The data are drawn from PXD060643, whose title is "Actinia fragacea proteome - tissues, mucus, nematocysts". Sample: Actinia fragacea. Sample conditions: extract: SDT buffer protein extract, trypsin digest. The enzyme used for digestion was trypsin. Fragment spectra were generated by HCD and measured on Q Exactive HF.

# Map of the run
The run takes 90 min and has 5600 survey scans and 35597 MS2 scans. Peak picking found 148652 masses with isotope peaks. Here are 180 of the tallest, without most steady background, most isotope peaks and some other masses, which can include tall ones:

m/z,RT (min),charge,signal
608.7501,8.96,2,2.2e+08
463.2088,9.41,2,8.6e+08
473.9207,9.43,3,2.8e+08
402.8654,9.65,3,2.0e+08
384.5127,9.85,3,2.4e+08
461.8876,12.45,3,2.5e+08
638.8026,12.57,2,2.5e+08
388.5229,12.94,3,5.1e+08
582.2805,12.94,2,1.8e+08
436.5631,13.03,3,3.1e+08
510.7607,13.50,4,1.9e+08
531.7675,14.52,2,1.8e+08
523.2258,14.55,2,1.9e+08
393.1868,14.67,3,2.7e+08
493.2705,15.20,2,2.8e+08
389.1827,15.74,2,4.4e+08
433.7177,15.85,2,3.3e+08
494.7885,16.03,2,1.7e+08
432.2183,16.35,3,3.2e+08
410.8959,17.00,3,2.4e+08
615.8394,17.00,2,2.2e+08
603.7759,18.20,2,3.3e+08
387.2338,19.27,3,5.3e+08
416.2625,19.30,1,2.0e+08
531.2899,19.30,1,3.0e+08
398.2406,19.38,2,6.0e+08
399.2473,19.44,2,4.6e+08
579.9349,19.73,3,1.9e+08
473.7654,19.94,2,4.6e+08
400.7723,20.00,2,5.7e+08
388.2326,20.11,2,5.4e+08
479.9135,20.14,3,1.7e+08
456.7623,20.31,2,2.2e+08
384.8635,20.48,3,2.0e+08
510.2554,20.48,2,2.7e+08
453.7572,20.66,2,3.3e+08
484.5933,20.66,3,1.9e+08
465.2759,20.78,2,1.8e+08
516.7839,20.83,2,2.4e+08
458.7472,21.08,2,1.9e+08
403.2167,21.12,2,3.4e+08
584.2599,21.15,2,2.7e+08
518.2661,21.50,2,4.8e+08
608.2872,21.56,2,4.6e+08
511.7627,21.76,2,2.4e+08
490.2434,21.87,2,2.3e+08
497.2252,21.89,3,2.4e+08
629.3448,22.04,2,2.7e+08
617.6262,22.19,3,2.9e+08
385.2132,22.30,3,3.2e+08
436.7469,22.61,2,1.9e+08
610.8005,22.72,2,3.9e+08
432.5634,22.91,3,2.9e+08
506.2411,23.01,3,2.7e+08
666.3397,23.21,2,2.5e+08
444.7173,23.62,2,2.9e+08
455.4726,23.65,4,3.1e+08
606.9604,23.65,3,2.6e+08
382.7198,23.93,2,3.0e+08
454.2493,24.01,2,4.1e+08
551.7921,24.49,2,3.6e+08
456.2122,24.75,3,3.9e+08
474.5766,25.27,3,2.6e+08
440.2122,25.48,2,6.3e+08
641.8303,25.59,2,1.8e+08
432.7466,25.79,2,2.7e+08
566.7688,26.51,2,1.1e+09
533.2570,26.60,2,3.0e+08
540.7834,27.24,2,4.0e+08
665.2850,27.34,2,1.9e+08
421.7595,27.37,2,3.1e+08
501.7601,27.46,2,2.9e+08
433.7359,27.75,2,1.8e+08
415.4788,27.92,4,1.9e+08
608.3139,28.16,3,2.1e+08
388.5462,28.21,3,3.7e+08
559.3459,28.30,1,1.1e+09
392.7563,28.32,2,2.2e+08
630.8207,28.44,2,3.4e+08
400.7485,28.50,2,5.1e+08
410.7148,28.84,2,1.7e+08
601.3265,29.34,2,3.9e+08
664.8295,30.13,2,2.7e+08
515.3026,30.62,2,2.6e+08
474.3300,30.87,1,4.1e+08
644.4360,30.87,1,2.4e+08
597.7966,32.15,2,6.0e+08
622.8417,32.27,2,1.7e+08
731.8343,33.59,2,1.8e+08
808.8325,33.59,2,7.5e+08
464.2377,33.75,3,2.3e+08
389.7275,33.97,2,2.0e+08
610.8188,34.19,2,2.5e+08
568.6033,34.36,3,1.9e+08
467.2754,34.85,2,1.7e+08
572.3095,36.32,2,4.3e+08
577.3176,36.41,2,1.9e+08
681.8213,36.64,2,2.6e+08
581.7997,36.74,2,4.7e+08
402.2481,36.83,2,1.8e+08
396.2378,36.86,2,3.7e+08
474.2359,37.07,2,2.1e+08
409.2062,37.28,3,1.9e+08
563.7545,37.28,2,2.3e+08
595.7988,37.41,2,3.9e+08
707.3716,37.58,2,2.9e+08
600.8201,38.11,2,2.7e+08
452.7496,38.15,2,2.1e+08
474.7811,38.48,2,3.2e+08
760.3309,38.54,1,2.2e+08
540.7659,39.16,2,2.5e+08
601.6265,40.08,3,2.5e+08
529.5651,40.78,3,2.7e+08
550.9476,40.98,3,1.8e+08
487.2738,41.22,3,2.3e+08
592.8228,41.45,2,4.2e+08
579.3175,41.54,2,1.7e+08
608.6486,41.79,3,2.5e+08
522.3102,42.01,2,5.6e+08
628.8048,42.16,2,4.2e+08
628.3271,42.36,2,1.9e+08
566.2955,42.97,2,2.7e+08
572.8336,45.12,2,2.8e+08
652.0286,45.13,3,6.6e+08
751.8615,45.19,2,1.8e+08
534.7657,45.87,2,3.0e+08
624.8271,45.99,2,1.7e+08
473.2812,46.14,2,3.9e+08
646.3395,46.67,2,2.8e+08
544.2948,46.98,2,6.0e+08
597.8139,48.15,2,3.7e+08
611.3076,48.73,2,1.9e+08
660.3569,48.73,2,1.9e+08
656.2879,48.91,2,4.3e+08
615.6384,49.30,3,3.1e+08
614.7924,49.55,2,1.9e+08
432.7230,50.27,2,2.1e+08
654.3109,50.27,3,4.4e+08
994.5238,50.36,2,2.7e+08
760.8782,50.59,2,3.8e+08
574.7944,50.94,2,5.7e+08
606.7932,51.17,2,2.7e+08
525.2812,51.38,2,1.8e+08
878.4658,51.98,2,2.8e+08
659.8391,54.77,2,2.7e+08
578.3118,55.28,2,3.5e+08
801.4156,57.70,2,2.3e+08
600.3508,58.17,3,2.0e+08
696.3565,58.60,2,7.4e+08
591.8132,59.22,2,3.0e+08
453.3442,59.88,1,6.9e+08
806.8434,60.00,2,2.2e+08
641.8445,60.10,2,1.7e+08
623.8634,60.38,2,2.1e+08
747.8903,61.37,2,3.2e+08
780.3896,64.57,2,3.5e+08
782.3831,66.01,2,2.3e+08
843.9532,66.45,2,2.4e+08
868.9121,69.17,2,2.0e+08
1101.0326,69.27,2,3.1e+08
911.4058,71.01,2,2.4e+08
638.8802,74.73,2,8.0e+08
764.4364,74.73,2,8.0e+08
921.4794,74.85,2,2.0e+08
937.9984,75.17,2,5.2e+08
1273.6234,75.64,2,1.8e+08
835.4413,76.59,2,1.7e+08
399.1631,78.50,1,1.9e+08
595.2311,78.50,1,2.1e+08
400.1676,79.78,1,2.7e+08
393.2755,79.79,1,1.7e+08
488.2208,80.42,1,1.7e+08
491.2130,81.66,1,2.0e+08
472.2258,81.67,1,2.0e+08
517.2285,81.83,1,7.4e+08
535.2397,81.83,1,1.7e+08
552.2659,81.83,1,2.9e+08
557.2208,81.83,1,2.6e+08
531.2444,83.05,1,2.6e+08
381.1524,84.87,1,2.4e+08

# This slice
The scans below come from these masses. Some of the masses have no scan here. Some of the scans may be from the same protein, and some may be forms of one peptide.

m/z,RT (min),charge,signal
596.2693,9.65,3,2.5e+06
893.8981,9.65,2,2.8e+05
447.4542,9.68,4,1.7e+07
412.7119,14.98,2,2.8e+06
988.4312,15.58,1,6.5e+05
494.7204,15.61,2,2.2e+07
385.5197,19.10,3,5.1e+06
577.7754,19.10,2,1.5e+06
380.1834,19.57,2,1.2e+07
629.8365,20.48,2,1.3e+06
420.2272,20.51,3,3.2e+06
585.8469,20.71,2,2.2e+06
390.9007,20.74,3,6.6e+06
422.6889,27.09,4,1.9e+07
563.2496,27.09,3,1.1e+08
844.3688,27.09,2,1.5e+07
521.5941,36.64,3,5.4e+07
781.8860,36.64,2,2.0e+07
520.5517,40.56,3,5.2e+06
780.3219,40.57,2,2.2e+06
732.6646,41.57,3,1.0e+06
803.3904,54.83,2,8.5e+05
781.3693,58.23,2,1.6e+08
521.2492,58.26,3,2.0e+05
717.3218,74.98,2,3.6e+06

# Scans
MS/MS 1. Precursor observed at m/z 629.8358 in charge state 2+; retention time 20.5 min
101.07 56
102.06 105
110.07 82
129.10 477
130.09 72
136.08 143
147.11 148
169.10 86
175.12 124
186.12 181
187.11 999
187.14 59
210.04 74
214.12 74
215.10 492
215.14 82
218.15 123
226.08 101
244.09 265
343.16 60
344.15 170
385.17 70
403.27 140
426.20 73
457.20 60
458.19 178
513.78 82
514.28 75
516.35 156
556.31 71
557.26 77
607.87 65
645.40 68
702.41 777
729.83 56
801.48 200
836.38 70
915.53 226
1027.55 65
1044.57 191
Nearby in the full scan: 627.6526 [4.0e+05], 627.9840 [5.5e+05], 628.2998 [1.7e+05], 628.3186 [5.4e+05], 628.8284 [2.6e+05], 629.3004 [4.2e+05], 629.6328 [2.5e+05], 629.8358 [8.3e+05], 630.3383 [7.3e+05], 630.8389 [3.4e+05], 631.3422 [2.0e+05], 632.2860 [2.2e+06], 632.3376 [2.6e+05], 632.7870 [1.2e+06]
Labelled peaks: 102.06 imm E, 129.10 y1-H2O, 130.09 y1-NH3, 147.11 y1, 186.12 internal NV-CO, 187.11 a2, 214.12 internal NV, 215.10 b2, 218.15 y2, 226.08 internal EN-H2O, 244.09 internal EN, 343.16 internal VEN, 344.15 b3, 403.27 y3, 458.19 b4, 513.78 y9-H2O++, 514.28 y9-NH3++, 516.35 y4, 557.26 b5, 645.40 y5, 702.41 y6, 801.48 y7, 915.53 y8, 1027.55 y9-NH3, 1044.57 y9
Peptide: DVENVGELK[+57.0215]AK
Certainty: good, 90%
Protein: Uncharacterized protein LOC116290938 (LOC116290938, A0A6P8HMQ5, Actinia tenebrosa)

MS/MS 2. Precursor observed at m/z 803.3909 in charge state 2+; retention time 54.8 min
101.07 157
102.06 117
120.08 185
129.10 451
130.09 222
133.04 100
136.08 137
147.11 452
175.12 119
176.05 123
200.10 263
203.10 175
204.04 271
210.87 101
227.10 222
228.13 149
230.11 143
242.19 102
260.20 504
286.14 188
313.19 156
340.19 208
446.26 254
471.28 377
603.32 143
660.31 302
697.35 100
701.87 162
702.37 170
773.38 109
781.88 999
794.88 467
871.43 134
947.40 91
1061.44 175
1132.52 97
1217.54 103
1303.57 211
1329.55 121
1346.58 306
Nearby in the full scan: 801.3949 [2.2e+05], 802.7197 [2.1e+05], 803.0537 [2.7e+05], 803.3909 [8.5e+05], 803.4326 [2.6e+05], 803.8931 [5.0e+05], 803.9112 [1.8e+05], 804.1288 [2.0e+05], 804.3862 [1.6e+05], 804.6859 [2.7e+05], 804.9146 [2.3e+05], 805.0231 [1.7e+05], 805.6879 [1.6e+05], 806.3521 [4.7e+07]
Labelled peaks: 102.06 imm E, 120.08 imm F, 129.10 y1-H2O, 130.09 y1-NH3, 133.04 imm C(cam), 147.11 y1, 176.05 a1, 204.04 b1, 242.19 y2-H2O, 260.20 y2, 286.14 internal VGE, 446.26 y4, 701.87 y12++, 702.37 y12++ iso1, 794.88 precursor-NH3++, 947.40 b7, 1217.54 b10, 1329.55 b11-NH3, 1346.58 b11
Peptide: [+43.0058]-C[+57.0215]PFRDVENVGELK
Certainty: good, 90%
Protein: Uncharacterized protein LOC116290938 (LOC116290938, A0A6P8HMQ5, Actinia tenebrosa)

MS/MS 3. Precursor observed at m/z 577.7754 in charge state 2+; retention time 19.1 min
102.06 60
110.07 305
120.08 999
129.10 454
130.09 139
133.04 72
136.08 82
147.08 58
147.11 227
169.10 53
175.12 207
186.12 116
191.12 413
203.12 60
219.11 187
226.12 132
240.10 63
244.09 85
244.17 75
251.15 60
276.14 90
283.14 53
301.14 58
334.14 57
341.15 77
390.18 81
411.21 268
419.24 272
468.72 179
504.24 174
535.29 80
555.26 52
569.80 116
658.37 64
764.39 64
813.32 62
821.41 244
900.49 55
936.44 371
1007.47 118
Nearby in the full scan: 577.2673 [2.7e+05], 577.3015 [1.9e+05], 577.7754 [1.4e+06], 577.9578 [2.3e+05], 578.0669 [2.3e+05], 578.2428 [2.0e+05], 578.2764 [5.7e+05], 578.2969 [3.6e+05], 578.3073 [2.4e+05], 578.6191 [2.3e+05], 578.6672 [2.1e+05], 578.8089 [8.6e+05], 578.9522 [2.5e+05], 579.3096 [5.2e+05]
Labelled peaks: 120.08 imm F, 133.04 imm C(cam), 175.12 y1, 191.12 a2, 219.11 b2, 244.09 internal ADG, 334.14 b3, 411.21 y6++, 419.24 y3, 468.72 y7++, 504.24 y8++, 764.39 y5, 821.41 y6, 936.44 y7, 1007.47 y8
Peptide: FADGK[+57.0215]C[+57.0215]PFR
Certainty: good, 90%
Protein: Uncharacterized protein LOC116290938 (LOC116290938, A0A6P8HMQ5, Actinia tenebrosa)

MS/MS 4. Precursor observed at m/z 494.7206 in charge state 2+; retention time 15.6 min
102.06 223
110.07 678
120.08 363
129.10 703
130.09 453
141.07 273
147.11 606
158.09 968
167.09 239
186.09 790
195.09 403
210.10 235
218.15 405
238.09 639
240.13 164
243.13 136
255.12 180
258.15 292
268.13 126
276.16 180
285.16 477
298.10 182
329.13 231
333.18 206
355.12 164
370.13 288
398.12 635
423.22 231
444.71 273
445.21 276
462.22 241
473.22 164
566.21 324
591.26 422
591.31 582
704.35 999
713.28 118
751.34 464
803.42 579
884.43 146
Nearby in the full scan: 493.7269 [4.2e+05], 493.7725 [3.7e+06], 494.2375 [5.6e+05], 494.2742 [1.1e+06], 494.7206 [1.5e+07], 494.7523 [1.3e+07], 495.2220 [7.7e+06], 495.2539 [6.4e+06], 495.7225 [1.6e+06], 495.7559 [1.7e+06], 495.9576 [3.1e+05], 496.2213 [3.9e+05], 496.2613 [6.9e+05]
Labelled peaks: 102.06 imm E, 110.07 imm H, 120.08 imm F, 129.10 y1-H2O, 130.09 y1-NH3, 147.11 y1, 210.10 a2, 238.09 b2, 258.15 y2-H2O, 276.16 y2, 298.10 internal HC[+57.0215], 329.13 internal C[+57.0215]PA, 370.13 a3, 398.12 b3, 423.22 y3, 444.71 y7++, 445.21 internal PAFE, 566.21 b5, 591.31 y5, 713.28 b6, 751.34 y6
Peptide: [+43.0058]-GHC[+57.0215]PAFEK
Certainty: good, 90%
Protein: Uncharacterized protein LOC116290938 (LOC116290938, A0A6P8HMQ5, Actinia tenebrosa)

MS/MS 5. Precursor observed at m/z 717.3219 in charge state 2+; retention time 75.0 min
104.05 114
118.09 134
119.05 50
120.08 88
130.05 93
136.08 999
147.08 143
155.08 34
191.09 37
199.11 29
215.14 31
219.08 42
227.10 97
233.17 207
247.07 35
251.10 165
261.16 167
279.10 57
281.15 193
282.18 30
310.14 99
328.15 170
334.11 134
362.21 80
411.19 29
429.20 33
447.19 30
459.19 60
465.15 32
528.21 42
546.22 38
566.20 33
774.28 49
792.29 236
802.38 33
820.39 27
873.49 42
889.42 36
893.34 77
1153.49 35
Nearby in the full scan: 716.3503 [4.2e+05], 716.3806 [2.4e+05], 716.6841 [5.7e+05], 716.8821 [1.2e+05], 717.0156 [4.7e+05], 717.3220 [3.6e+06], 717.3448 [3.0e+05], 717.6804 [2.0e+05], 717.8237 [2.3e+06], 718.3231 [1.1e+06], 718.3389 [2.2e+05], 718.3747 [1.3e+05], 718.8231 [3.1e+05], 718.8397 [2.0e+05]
Labelled peaks: 104.05 imm M, 118.09 y1, 120.08 imm F, 136.08 imm Y, 191.09 internal MS-CO, 199.11 internal TP, 215.14 internal IT, 219.08 internal MS, 227.10 internal PE, 233.17 a2, 247.07 internal MD, 251.10 internal DY-CO, 261.16 b2, 279.10 internal DY, 281.15 y2, 310.14 internal TPE-H2O, 328.15 internal TPE, 334.11 internal SMD, 362.21 b3, 429.20 internal TPET, 459.19 internal PETM, 465.15 internal MSMD, 546.22 internal PETMS, 802.38 b7-H2O, 820.39 b7, 889.42 b8-H2O, 1153.49 b10
Peptide: FITPETMSMDYV
Certainty: fair, 80%
Protein: Uncharacterized protein LOC116290938 (LOC116290938, A0A6P8HMQ5, Actinia tenebrosa), if the peptide is right

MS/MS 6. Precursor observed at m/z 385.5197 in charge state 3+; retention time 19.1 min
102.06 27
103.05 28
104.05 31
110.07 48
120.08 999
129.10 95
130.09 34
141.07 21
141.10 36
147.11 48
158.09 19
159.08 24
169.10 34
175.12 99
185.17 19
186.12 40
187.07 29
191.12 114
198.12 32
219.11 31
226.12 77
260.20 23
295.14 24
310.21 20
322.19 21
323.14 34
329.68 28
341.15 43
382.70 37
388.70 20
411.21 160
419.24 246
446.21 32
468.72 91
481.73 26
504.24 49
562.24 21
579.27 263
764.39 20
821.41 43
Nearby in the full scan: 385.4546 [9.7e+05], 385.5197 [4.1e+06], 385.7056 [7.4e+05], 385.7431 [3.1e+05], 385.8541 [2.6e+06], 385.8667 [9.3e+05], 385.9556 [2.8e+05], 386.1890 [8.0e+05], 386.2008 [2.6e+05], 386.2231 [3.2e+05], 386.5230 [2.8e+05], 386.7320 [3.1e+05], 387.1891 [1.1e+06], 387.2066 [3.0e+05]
Same neutral mass as scan 3, at another charge and at about the same time. The peaks in common include scan 3's b2, y1, y3, y5, y6, y6++, y7++ and y8++.
Labelled peaks: 120.08 imm F, 158.09 y1-NH3, 159.08 internal AD-CO, 175.12 y1, 187.07 internal AD, 191.12 a2, 219.11 b2, 322.19 y2, 382.70 y5++, 411.21 y6++, 419.24 y3, 468.72 y7++, 504.24 y8++, 562.24 y4-NH3, 579.27 y4, 764.39 y5, 821.41 y6
Peptide: FADGK[+57.0215]C[+57.0215]PFR
Certainty: good, 90%
Protein: Uncharacterized protein LOC116290938 (LOC116290938, A0A6P8HMQ5, Actinia tenebrosa)

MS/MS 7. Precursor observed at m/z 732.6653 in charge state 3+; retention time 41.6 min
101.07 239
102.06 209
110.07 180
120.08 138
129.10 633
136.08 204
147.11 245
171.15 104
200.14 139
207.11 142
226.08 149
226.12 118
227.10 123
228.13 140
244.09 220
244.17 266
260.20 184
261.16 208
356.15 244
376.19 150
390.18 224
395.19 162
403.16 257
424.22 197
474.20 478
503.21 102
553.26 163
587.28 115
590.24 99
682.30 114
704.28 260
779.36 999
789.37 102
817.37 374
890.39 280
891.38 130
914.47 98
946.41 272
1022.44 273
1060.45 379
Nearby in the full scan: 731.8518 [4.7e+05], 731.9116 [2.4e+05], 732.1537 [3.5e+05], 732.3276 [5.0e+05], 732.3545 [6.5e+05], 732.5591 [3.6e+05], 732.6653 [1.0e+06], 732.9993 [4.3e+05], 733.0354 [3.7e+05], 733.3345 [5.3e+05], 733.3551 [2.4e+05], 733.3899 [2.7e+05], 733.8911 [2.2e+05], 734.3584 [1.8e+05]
Labelled peaks: 101.07 imm Q, 102.06 imm E, 110.07 imm H, 120.08 imm F, 129.10 y1-H2O, 136.08 imm Y, 147.11 y1, 200.14 internal NI-CO, 207.11 a2, 226.08 internal EN-H2O, 226.12 internal QP, 227.10 internal PE, 228.13 internal NI, 244.09 internal EN, 261.16 y2, 356.15 internal PEE, 390.18 y6++, 424.22 y3, 503.21 b4, 553.26 y4, 587.28 b10++, 590.24 b5, 682.30 y5, 704.28 b6, 779.36 y6, 789.37 a7, 817.37 b7, 890.39 y7-NH3, 946.41 b8, 1022.44 y8, 1060.45 b9
Peptide: SFMHSNIENLDQPEEYNK via the M+1 peak
Certainty: firm, 99%
Protein: N-terminal EF-hand calcium-binding protein 1-like (LOC116296608, A0A6P8I704, Actinia tenebrosa)

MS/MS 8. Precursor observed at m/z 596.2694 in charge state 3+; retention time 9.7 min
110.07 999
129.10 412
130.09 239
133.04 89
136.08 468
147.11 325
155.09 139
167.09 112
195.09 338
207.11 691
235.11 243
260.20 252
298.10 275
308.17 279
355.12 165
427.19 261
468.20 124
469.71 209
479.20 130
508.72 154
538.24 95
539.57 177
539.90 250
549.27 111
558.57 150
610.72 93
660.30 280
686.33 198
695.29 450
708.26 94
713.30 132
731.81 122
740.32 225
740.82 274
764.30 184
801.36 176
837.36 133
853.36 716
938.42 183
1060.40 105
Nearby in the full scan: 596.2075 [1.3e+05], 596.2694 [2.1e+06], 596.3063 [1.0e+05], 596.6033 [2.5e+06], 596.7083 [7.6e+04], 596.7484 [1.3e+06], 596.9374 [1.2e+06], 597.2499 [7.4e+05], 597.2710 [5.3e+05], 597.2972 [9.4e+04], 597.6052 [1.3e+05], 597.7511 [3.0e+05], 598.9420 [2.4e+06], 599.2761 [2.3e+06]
Labelled peaks: 110.07 imm H, 129.10 y1-H2O, 130.09 y1-NH3, 133.04 imm C(cam), 147.11 y1, 167.09 internal GH-CO, 195.09 internal GH, 260.20 y2, 298.10 internal HC[+57.0215], 308.17 b3, 355.12 internal GHC[+57.0215], 468.20 b4, 469.71 y7++, 538.24 y8++, 539.57 y12+++, 539.90 y12+++ iso1, 549.27 y4, 558.57 y13+++, 660.30 y10++, 686.33 y5, 731.81 y11-NH3++, 740.32 y11++, 740.82 y11++ iso1, 764.30 b12++, 801.36 y6, 837.36 y13++, 938.42 y7
Peptide: IGHC[+57.0215]PFHHDHC[+57.0215]ELK
Certainty: firm, 99%
Protein: Uncharacterized protein LOC116290938 (LOC116290938, A0A6P8HMQ5, Actinia tenebrosa)

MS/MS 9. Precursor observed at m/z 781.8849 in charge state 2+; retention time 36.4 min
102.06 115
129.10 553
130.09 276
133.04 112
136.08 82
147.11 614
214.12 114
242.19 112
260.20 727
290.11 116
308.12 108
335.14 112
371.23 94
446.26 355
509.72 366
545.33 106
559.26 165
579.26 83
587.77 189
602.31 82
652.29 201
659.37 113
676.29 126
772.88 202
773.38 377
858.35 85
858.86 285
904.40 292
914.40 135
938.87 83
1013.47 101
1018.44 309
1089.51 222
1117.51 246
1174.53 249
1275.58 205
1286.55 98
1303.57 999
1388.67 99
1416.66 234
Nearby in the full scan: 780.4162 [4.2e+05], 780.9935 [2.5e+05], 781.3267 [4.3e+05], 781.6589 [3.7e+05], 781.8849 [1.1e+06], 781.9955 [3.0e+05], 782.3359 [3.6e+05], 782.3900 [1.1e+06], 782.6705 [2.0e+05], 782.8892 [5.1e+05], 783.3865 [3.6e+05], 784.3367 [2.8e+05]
Relative to scan 2, the neutral mass is about 43.01 Da lighter. Recurring here: scan 2's y1, y2 and y4. Moved by the same mass: scan 2's b7 to 904.40, b10 to 1174.53, b11 to 1303.57.
Labelled peaks: 102.06 imm E, 129.10 y1-H2O, 130.09 y1-NH3, 133.04 a1, 147.11 y1, 214.12 internal NV, 242.19 y2-H2O, 260.20 y2, 371.23 y3-H2O, 446.26 y4, 509.72 b8++, 545.33 y5, 559.26 b9++, 587.77 b10++, 652.29 b11++, 659.37 y6, 676.29 b5, 772.88 precursor-H2O++, 773.38 precursor-NH3++, 904.40 b7, 1018.44 b8, 1089.51 a9, 1117.51 b9, 1174.53 b10, 1275.58 a11, 1286.55 b11-NH3, 1303.57 b11, 1416.66 b12
Peptide: C[+57.0215]PFRDVENVGELK
Certainty: firm, 99%
Protein: Uncharacterized protein LOC116290938 (LOC116290938, A0A6P8HMQ5, Actinia tenebrosa)

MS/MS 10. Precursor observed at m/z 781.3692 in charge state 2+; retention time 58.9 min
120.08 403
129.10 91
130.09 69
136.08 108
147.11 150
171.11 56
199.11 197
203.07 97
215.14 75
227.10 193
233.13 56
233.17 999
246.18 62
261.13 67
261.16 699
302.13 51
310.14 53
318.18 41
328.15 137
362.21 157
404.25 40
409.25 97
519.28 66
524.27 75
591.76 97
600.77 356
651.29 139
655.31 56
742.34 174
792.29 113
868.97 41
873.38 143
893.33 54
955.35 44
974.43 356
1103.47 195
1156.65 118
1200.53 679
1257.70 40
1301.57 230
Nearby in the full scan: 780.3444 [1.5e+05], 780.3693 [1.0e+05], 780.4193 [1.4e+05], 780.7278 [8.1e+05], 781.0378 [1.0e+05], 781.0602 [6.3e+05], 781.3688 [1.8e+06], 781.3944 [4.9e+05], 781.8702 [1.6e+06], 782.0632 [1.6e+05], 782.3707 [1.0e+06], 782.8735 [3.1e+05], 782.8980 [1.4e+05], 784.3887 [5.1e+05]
Labelled peaks: 120.08 imm F, 129.10 y1-H2O, 130.09 y1-NH3, 136.08 imm Y, 147.11 y1, 171.11 internal TP-CO, 199.11 internal TP, 215.14 internal IT, 227.10 internal PE, 233.17 a2, 246.18 y2, 261.16 b2, 310.14 internal TPE-H2O, 328.15 internal TPE, 362.21 b3, 409.25 y3, 524.27 y4, 591.76 y10-H2O++, 600.77 y10++, 651.29 y11++, 655.31 y5, 742.34 y6, 873.38 y7, 974.43 y8, 1103.47 y9, 1200.53 y10, 1301.57 y11
Peptide: FITPETMSMDYVK
Certainty: firm, 99%
Protein: Uncharacterized protein LOC116290938 (LOC116290938, A0A6P8HMQ5, Actinia tenebrosa)

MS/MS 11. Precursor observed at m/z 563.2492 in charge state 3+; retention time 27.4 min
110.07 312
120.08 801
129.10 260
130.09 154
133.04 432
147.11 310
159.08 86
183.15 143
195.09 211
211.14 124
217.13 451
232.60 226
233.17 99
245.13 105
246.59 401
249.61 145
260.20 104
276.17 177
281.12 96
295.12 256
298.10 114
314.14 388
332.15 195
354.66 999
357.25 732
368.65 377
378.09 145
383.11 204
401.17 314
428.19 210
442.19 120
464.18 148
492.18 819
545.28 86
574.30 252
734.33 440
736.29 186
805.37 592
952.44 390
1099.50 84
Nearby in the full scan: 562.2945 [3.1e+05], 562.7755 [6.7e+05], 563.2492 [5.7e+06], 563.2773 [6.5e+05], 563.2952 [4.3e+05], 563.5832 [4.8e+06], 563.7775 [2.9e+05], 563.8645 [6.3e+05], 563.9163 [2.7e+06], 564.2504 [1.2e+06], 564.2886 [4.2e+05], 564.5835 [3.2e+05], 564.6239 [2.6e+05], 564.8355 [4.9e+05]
Labelled peaks: 110.07 imm H, 120.08 imm F, 129.10 y1-H2O, 130.09 y1-NH3, 133.04 imm C(cam), 147.11 y1, 183.15 internal PL-CO, 195.09 b2, 211.14 internal PL, 217.13 internal PF-CO, 245.13 internal PF, 246.59 b4++, 260.20 y2, 295.12 b5++, 298.10 internal HC[+57.0215], 314.14 b3-H2O, 332.15 b3, 357.25 y3, 368.65 b6++, 378.09 internal C[+57.0215]GC[+57.0215], 442.19 b7++, 464.18 a4, 492.18 b4, 574.30 y5, 734.33 y6, 736.29 b6, 805.37 y7, 952.44 y8, 1099.50 y9
Peptide: HGHC[+57.0215]PFFAC[+57.0215]GC[+57.0215]PLK
Certainty: firm, 99%
Protein: Uncharacterized protein LOC116290938 (LOC116290938, A0A6P8HMQ5, Actinia tenebrosa)

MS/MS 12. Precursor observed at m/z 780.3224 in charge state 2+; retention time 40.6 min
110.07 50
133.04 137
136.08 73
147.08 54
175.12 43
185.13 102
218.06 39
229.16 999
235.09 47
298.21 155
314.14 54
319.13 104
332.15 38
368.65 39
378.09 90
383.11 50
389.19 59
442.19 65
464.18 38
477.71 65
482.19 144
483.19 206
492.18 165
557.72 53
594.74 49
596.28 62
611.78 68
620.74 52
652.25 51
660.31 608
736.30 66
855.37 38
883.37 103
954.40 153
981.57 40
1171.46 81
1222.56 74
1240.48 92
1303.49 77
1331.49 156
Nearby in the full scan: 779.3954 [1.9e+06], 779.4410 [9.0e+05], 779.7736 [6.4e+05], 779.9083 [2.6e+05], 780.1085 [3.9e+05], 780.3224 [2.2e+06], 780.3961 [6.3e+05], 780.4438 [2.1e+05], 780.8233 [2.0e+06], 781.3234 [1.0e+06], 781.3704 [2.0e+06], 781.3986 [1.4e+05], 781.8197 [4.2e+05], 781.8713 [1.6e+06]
Relative to scan 11, the neutral mass is about 128.10 Da lighter. Shared peaks include that scan's b3, b4, b6, b6++ and b7++. Moved by the same mass: that scan's y3 to 229.16 (y2 here).
Labelled peaks: 110.07 imm H, 133.04 imm C(cam), 218.06 internal C[+57.0215]G, 229.16 y2, 314.14 b3-H2O, 332.15 b3, 368.65 b6++, 378.09 internal C[+57.0215]GC[+57.0215], 389.19 y3, 442.19 b7++, 464.18 a4, 477.71 b8++, 492.18 b4, 557.72 b9++, 736.30 b6, 855.37 a7, 883.37 b7, 954.40 b8, 1171.46 b10, 1303.49 a11, 1331.49 b11
Peptide: HGHC[+57.0215]PFFAC[+57.0215]GC[+57.0215]PL
Certainty: firm, 99%
Protein: Uncharacterized protein LOC116290938 (LOC116290938, A0A6P8HMQ5, Actinia tenebrosa)

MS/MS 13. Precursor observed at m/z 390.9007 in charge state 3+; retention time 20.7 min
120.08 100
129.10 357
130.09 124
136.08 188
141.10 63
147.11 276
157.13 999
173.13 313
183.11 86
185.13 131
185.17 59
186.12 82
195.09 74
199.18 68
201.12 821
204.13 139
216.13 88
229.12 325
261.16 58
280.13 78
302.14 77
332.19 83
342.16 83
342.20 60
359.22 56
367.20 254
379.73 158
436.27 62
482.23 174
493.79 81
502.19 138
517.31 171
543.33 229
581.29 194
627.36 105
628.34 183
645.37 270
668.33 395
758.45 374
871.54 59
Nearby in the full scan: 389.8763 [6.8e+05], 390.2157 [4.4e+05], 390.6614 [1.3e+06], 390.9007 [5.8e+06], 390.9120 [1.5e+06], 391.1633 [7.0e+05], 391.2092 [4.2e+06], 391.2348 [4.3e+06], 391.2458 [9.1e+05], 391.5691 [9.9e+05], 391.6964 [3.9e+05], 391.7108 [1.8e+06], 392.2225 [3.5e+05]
Labelled peaks: 129.10 y1-H2O, 130.09 y1-NH3, 147.11 y1, 157.13 a2, 185.13 b2, 261.16 y2, 332.19 y3, 342.20 internal IDL, 379.73 y6++, 436.27 y7++, 493.79 y8++, 517.31 y4, 628.34 y5-NH3, 645.37 y5, 758.45 y6, 871.54 y7
Peptide: AIDLIQK[+57.0215]ANK
Certainty: good, 90%
Protein: Uncharacterized protein LOC116290938 (LOC116290938, A0A6P8HMQ5, Actinia tenebrosa)

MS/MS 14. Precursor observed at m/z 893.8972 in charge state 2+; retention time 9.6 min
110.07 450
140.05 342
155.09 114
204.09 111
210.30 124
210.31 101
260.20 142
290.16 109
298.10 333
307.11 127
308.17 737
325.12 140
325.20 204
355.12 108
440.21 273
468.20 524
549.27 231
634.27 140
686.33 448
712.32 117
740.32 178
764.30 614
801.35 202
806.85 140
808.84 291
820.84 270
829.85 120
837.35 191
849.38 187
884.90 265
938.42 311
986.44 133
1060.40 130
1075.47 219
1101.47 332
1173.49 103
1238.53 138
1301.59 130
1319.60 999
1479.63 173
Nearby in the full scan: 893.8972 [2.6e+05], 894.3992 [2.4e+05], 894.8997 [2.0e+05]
The same neutral mass as scan 8, at another charge and at about the same time. The peaks in common include scan 8's b12++, y2, y4, y5, y6, y7, y11++ and y13++.
Labelled peaks: 110.07 imm H, 260.20 y2, 290.16 b3-H2O, 298.10 internal HC[+57.0215], 308.17 b3, 355.12 internal GHC[+57.0215], 440.21 a4, 468.20 b4, 549.27 y4, 634.27 internal PFHHD, 686.33 y5, 712.32 b6, 740.32 y11++, 764.30 b12++, 801.35 y6, 808.84 y12++, 820.84 b13++, 837.35 y13++, 849.38 b7, 884.90 precursor-H2O++, 938.42 y7, 986.44 b8, 1075.47 y8, 1101.47 b9, 1238.53 b10, 1301.59 y10-H2O, 1319.60 y10, 1479.63 y11
Peptide: IGHC[+57.0215]PFHHDHC[+57.0215]ELK
Certainty: firm, 99%
Protein: Uncharacterized protein LOC116290938 (LOC116290938, A0A6P8HMQ5, Actinia tenebrosa)

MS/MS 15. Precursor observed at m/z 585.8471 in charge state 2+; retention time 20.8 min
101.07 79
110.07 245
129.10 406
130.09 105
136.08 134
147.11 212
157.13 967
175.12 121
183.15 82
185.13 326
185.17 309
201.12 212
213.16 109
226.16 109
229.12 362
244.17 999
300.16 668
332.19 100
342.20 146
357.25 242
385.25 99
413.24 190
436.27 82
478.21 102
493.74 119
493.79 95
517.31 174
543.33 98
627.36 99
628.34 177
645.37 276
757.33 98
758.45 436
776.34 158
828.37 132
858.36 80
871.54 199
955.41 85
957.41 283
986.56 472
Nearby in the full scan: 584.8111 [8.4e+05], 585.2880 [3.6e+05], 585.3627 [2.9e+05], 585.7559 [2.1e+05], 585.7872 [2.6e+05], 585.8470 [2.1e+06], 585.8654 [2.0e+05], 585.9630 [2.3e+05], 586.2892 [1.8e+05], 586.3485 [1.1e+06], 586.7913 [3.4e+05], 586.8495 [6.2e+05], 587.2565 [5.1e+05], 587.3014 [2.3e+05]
The same neutral mass as scan 13, at another charge and at about the same time. The peaks in common include that scan's y1, y3, y4, y5, y6, y7, y7++ and y8++.
Labelled peaks: 101.07 imm Q, 129.10 y1-H2O, 130.09 y1-NH3, 147.11 y1, 157.13 a2, 185.13 b2, 201.12 internal ID-CO, 229.12 internal ID, 300.16 b3, 332.19 y3, 342.20 internal IDL, 385.25 a4, 413.24 b4, 436.27 y7++, 493.79 y8++, 517.31 y4, 628.34 y5-NH3, 645.37 y5, 758.45 y6, 871.54 y7, 986.56 y8
Peptide: AIDLIQK[+57.0215]ANK
Certainty: good, 90%
Protein: Uncharacterized protein LOC116290938 (LOC116290938, A0A6P8HMQ5, Actinia tenebrosa)

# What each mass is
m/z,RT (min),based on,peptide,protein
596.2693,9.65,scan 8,IGHC[+57.0215]PFHHDHC[+57.0215]ELK,Uncharacterized protein LOC116290938 (A0A6P8HMQ5)
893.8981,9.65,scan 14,IGHC[+57.0215]PFHHDHC[+57.0215]ELK,Uncharacterized protein LOC116290938 (A0A6P8HMQ5)
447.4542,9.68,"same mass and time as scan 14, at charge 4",IGHC[+57.0215]PFHHDHC[+57.0215]ELK,Uncharacterized protein LOC116290938 (A0A6P8HMQ5)
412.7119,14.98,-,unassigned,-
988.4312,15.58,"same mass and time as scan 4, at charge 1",[+43.0058]-GHC[+57.0215]PAFEK,Uncharacterized protein LOC116290938 (A0A6P8HMQ5)
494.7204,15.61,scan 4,[+43.0058]-GHC[+57.0215]PAFEK,Uncharacterized protein LOC116290938 (A0A6P8HMQ5)
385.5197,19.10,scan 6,FADGK[+57.0215]C[+57.0215]PFR,Uncharacterized protein LOC116290938 (A0A6P8HMQ5)
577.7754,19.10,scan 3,FADGK[+57.0215]C[+57.0215]PFR,Uncharacterized protein LOC116290938 (A0A6P8HMQ5)
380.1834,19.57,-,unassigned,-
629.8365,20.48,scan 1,DVENVGELK[+57.0215]AK,Uncharacterized protein LOC116290938 (A0A6P8HMQ5)
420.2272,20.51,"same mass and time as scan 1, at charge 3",DVENVGELK[+57.0215]AK,Uncharacterized protein LOC116290938 (A0A6P8HMQ5)
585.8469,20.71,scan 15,AIDLIQK[+57.0215]ANK,Uncharacterized protein LOC116290938 (A0A6P8HMQ5)
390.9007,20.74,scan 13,AIDLIQK[+57.0215]ANK,Uncharacterized protein LOC116290938 (A0A6P8HMQ5)
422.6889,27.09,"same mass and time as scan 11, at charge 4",HGHC[+57.0215]PFFAC[+57.0215]GC[+57.0215]PLK,Uncharacterized protein LOC116290938 (A0A6P8HMQ5)
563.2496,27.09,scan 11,HGHC[+57.0215]PFFAC[+57.0215]GC[+57.0215]PLK,Uncharacterized protein LOC116290938 (A0A6P8HMQ5)
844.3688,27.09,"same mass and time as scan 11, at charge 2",HGHC[+57.0215]PFFAC[+57.0215]GC[+57.0215]PLK,Uncharacterized protein LOC116290938 (A0A6P8HMQ5)
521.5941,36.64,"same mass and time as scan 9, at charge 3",C[+57.0215]PFRDVENVGELK,Uncharacterized protein LOC116290938 (A0A6P8HMQ5)
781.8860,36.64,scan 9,C[+57.0215]PFRDVENVGELK,Uncharacterized protein LOC116290938 (A0A6P8HMQ5)
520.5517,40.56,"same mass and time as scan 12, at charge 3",HGHC[+57.0215]PFFAC[+57.0215]GC[+57.0215]PL,Uncharacterized protein LOC116290938 (A0A6P8HMQ5)
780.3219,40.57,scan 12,HGHC[+57.0215]PFFAC[+57.0215]GC[+57.0215]PL,Uncharacterized protein LOC116290938 (A0A6P8HMQ5)
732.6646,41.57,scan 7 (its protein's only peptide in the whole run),SFMHSNIENLDQPEEYNK via the M+1 peak,N-terminal EF-hand calcium-binding protein 1-like (A0A6P8I704) (rests on one peptide)
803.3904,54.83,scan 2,[+43.0058]-C[+57.0215]PFRDVENVGELK,Uncharacterized protein LOC116290938 (A0A6P8HMQ5)
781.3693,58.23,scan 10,FITPETMSMDYVK,Uncharacterized protein LOC116290938 (A0A6P8HMQ5)
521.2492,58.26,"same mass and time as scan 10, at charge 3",FITPETMSMDYVK,Uncharacterized protein LOC116290938 (A0A6P8HMQ5)
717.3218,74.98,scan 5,FITPETMSMDYV (uncertain),"Uncharacterized protein LOC116290938 (A0A6P8HMQ5), if the peptide is right"

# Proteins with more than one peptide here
- Scans 1, 2, 3, 4, 6, 8, 9, 10, 11, 12, 13, 14 and 15: 9 peptides of Uncharacterized protein LOC116290938 (LOC116290938, A0A6P8HMQ5, Actinia tenebrosa). These scans cover residues 542-555, 562-582, 603-622, 639-648 and 654-667 of its 676 residues. Scan 5 may belong here too.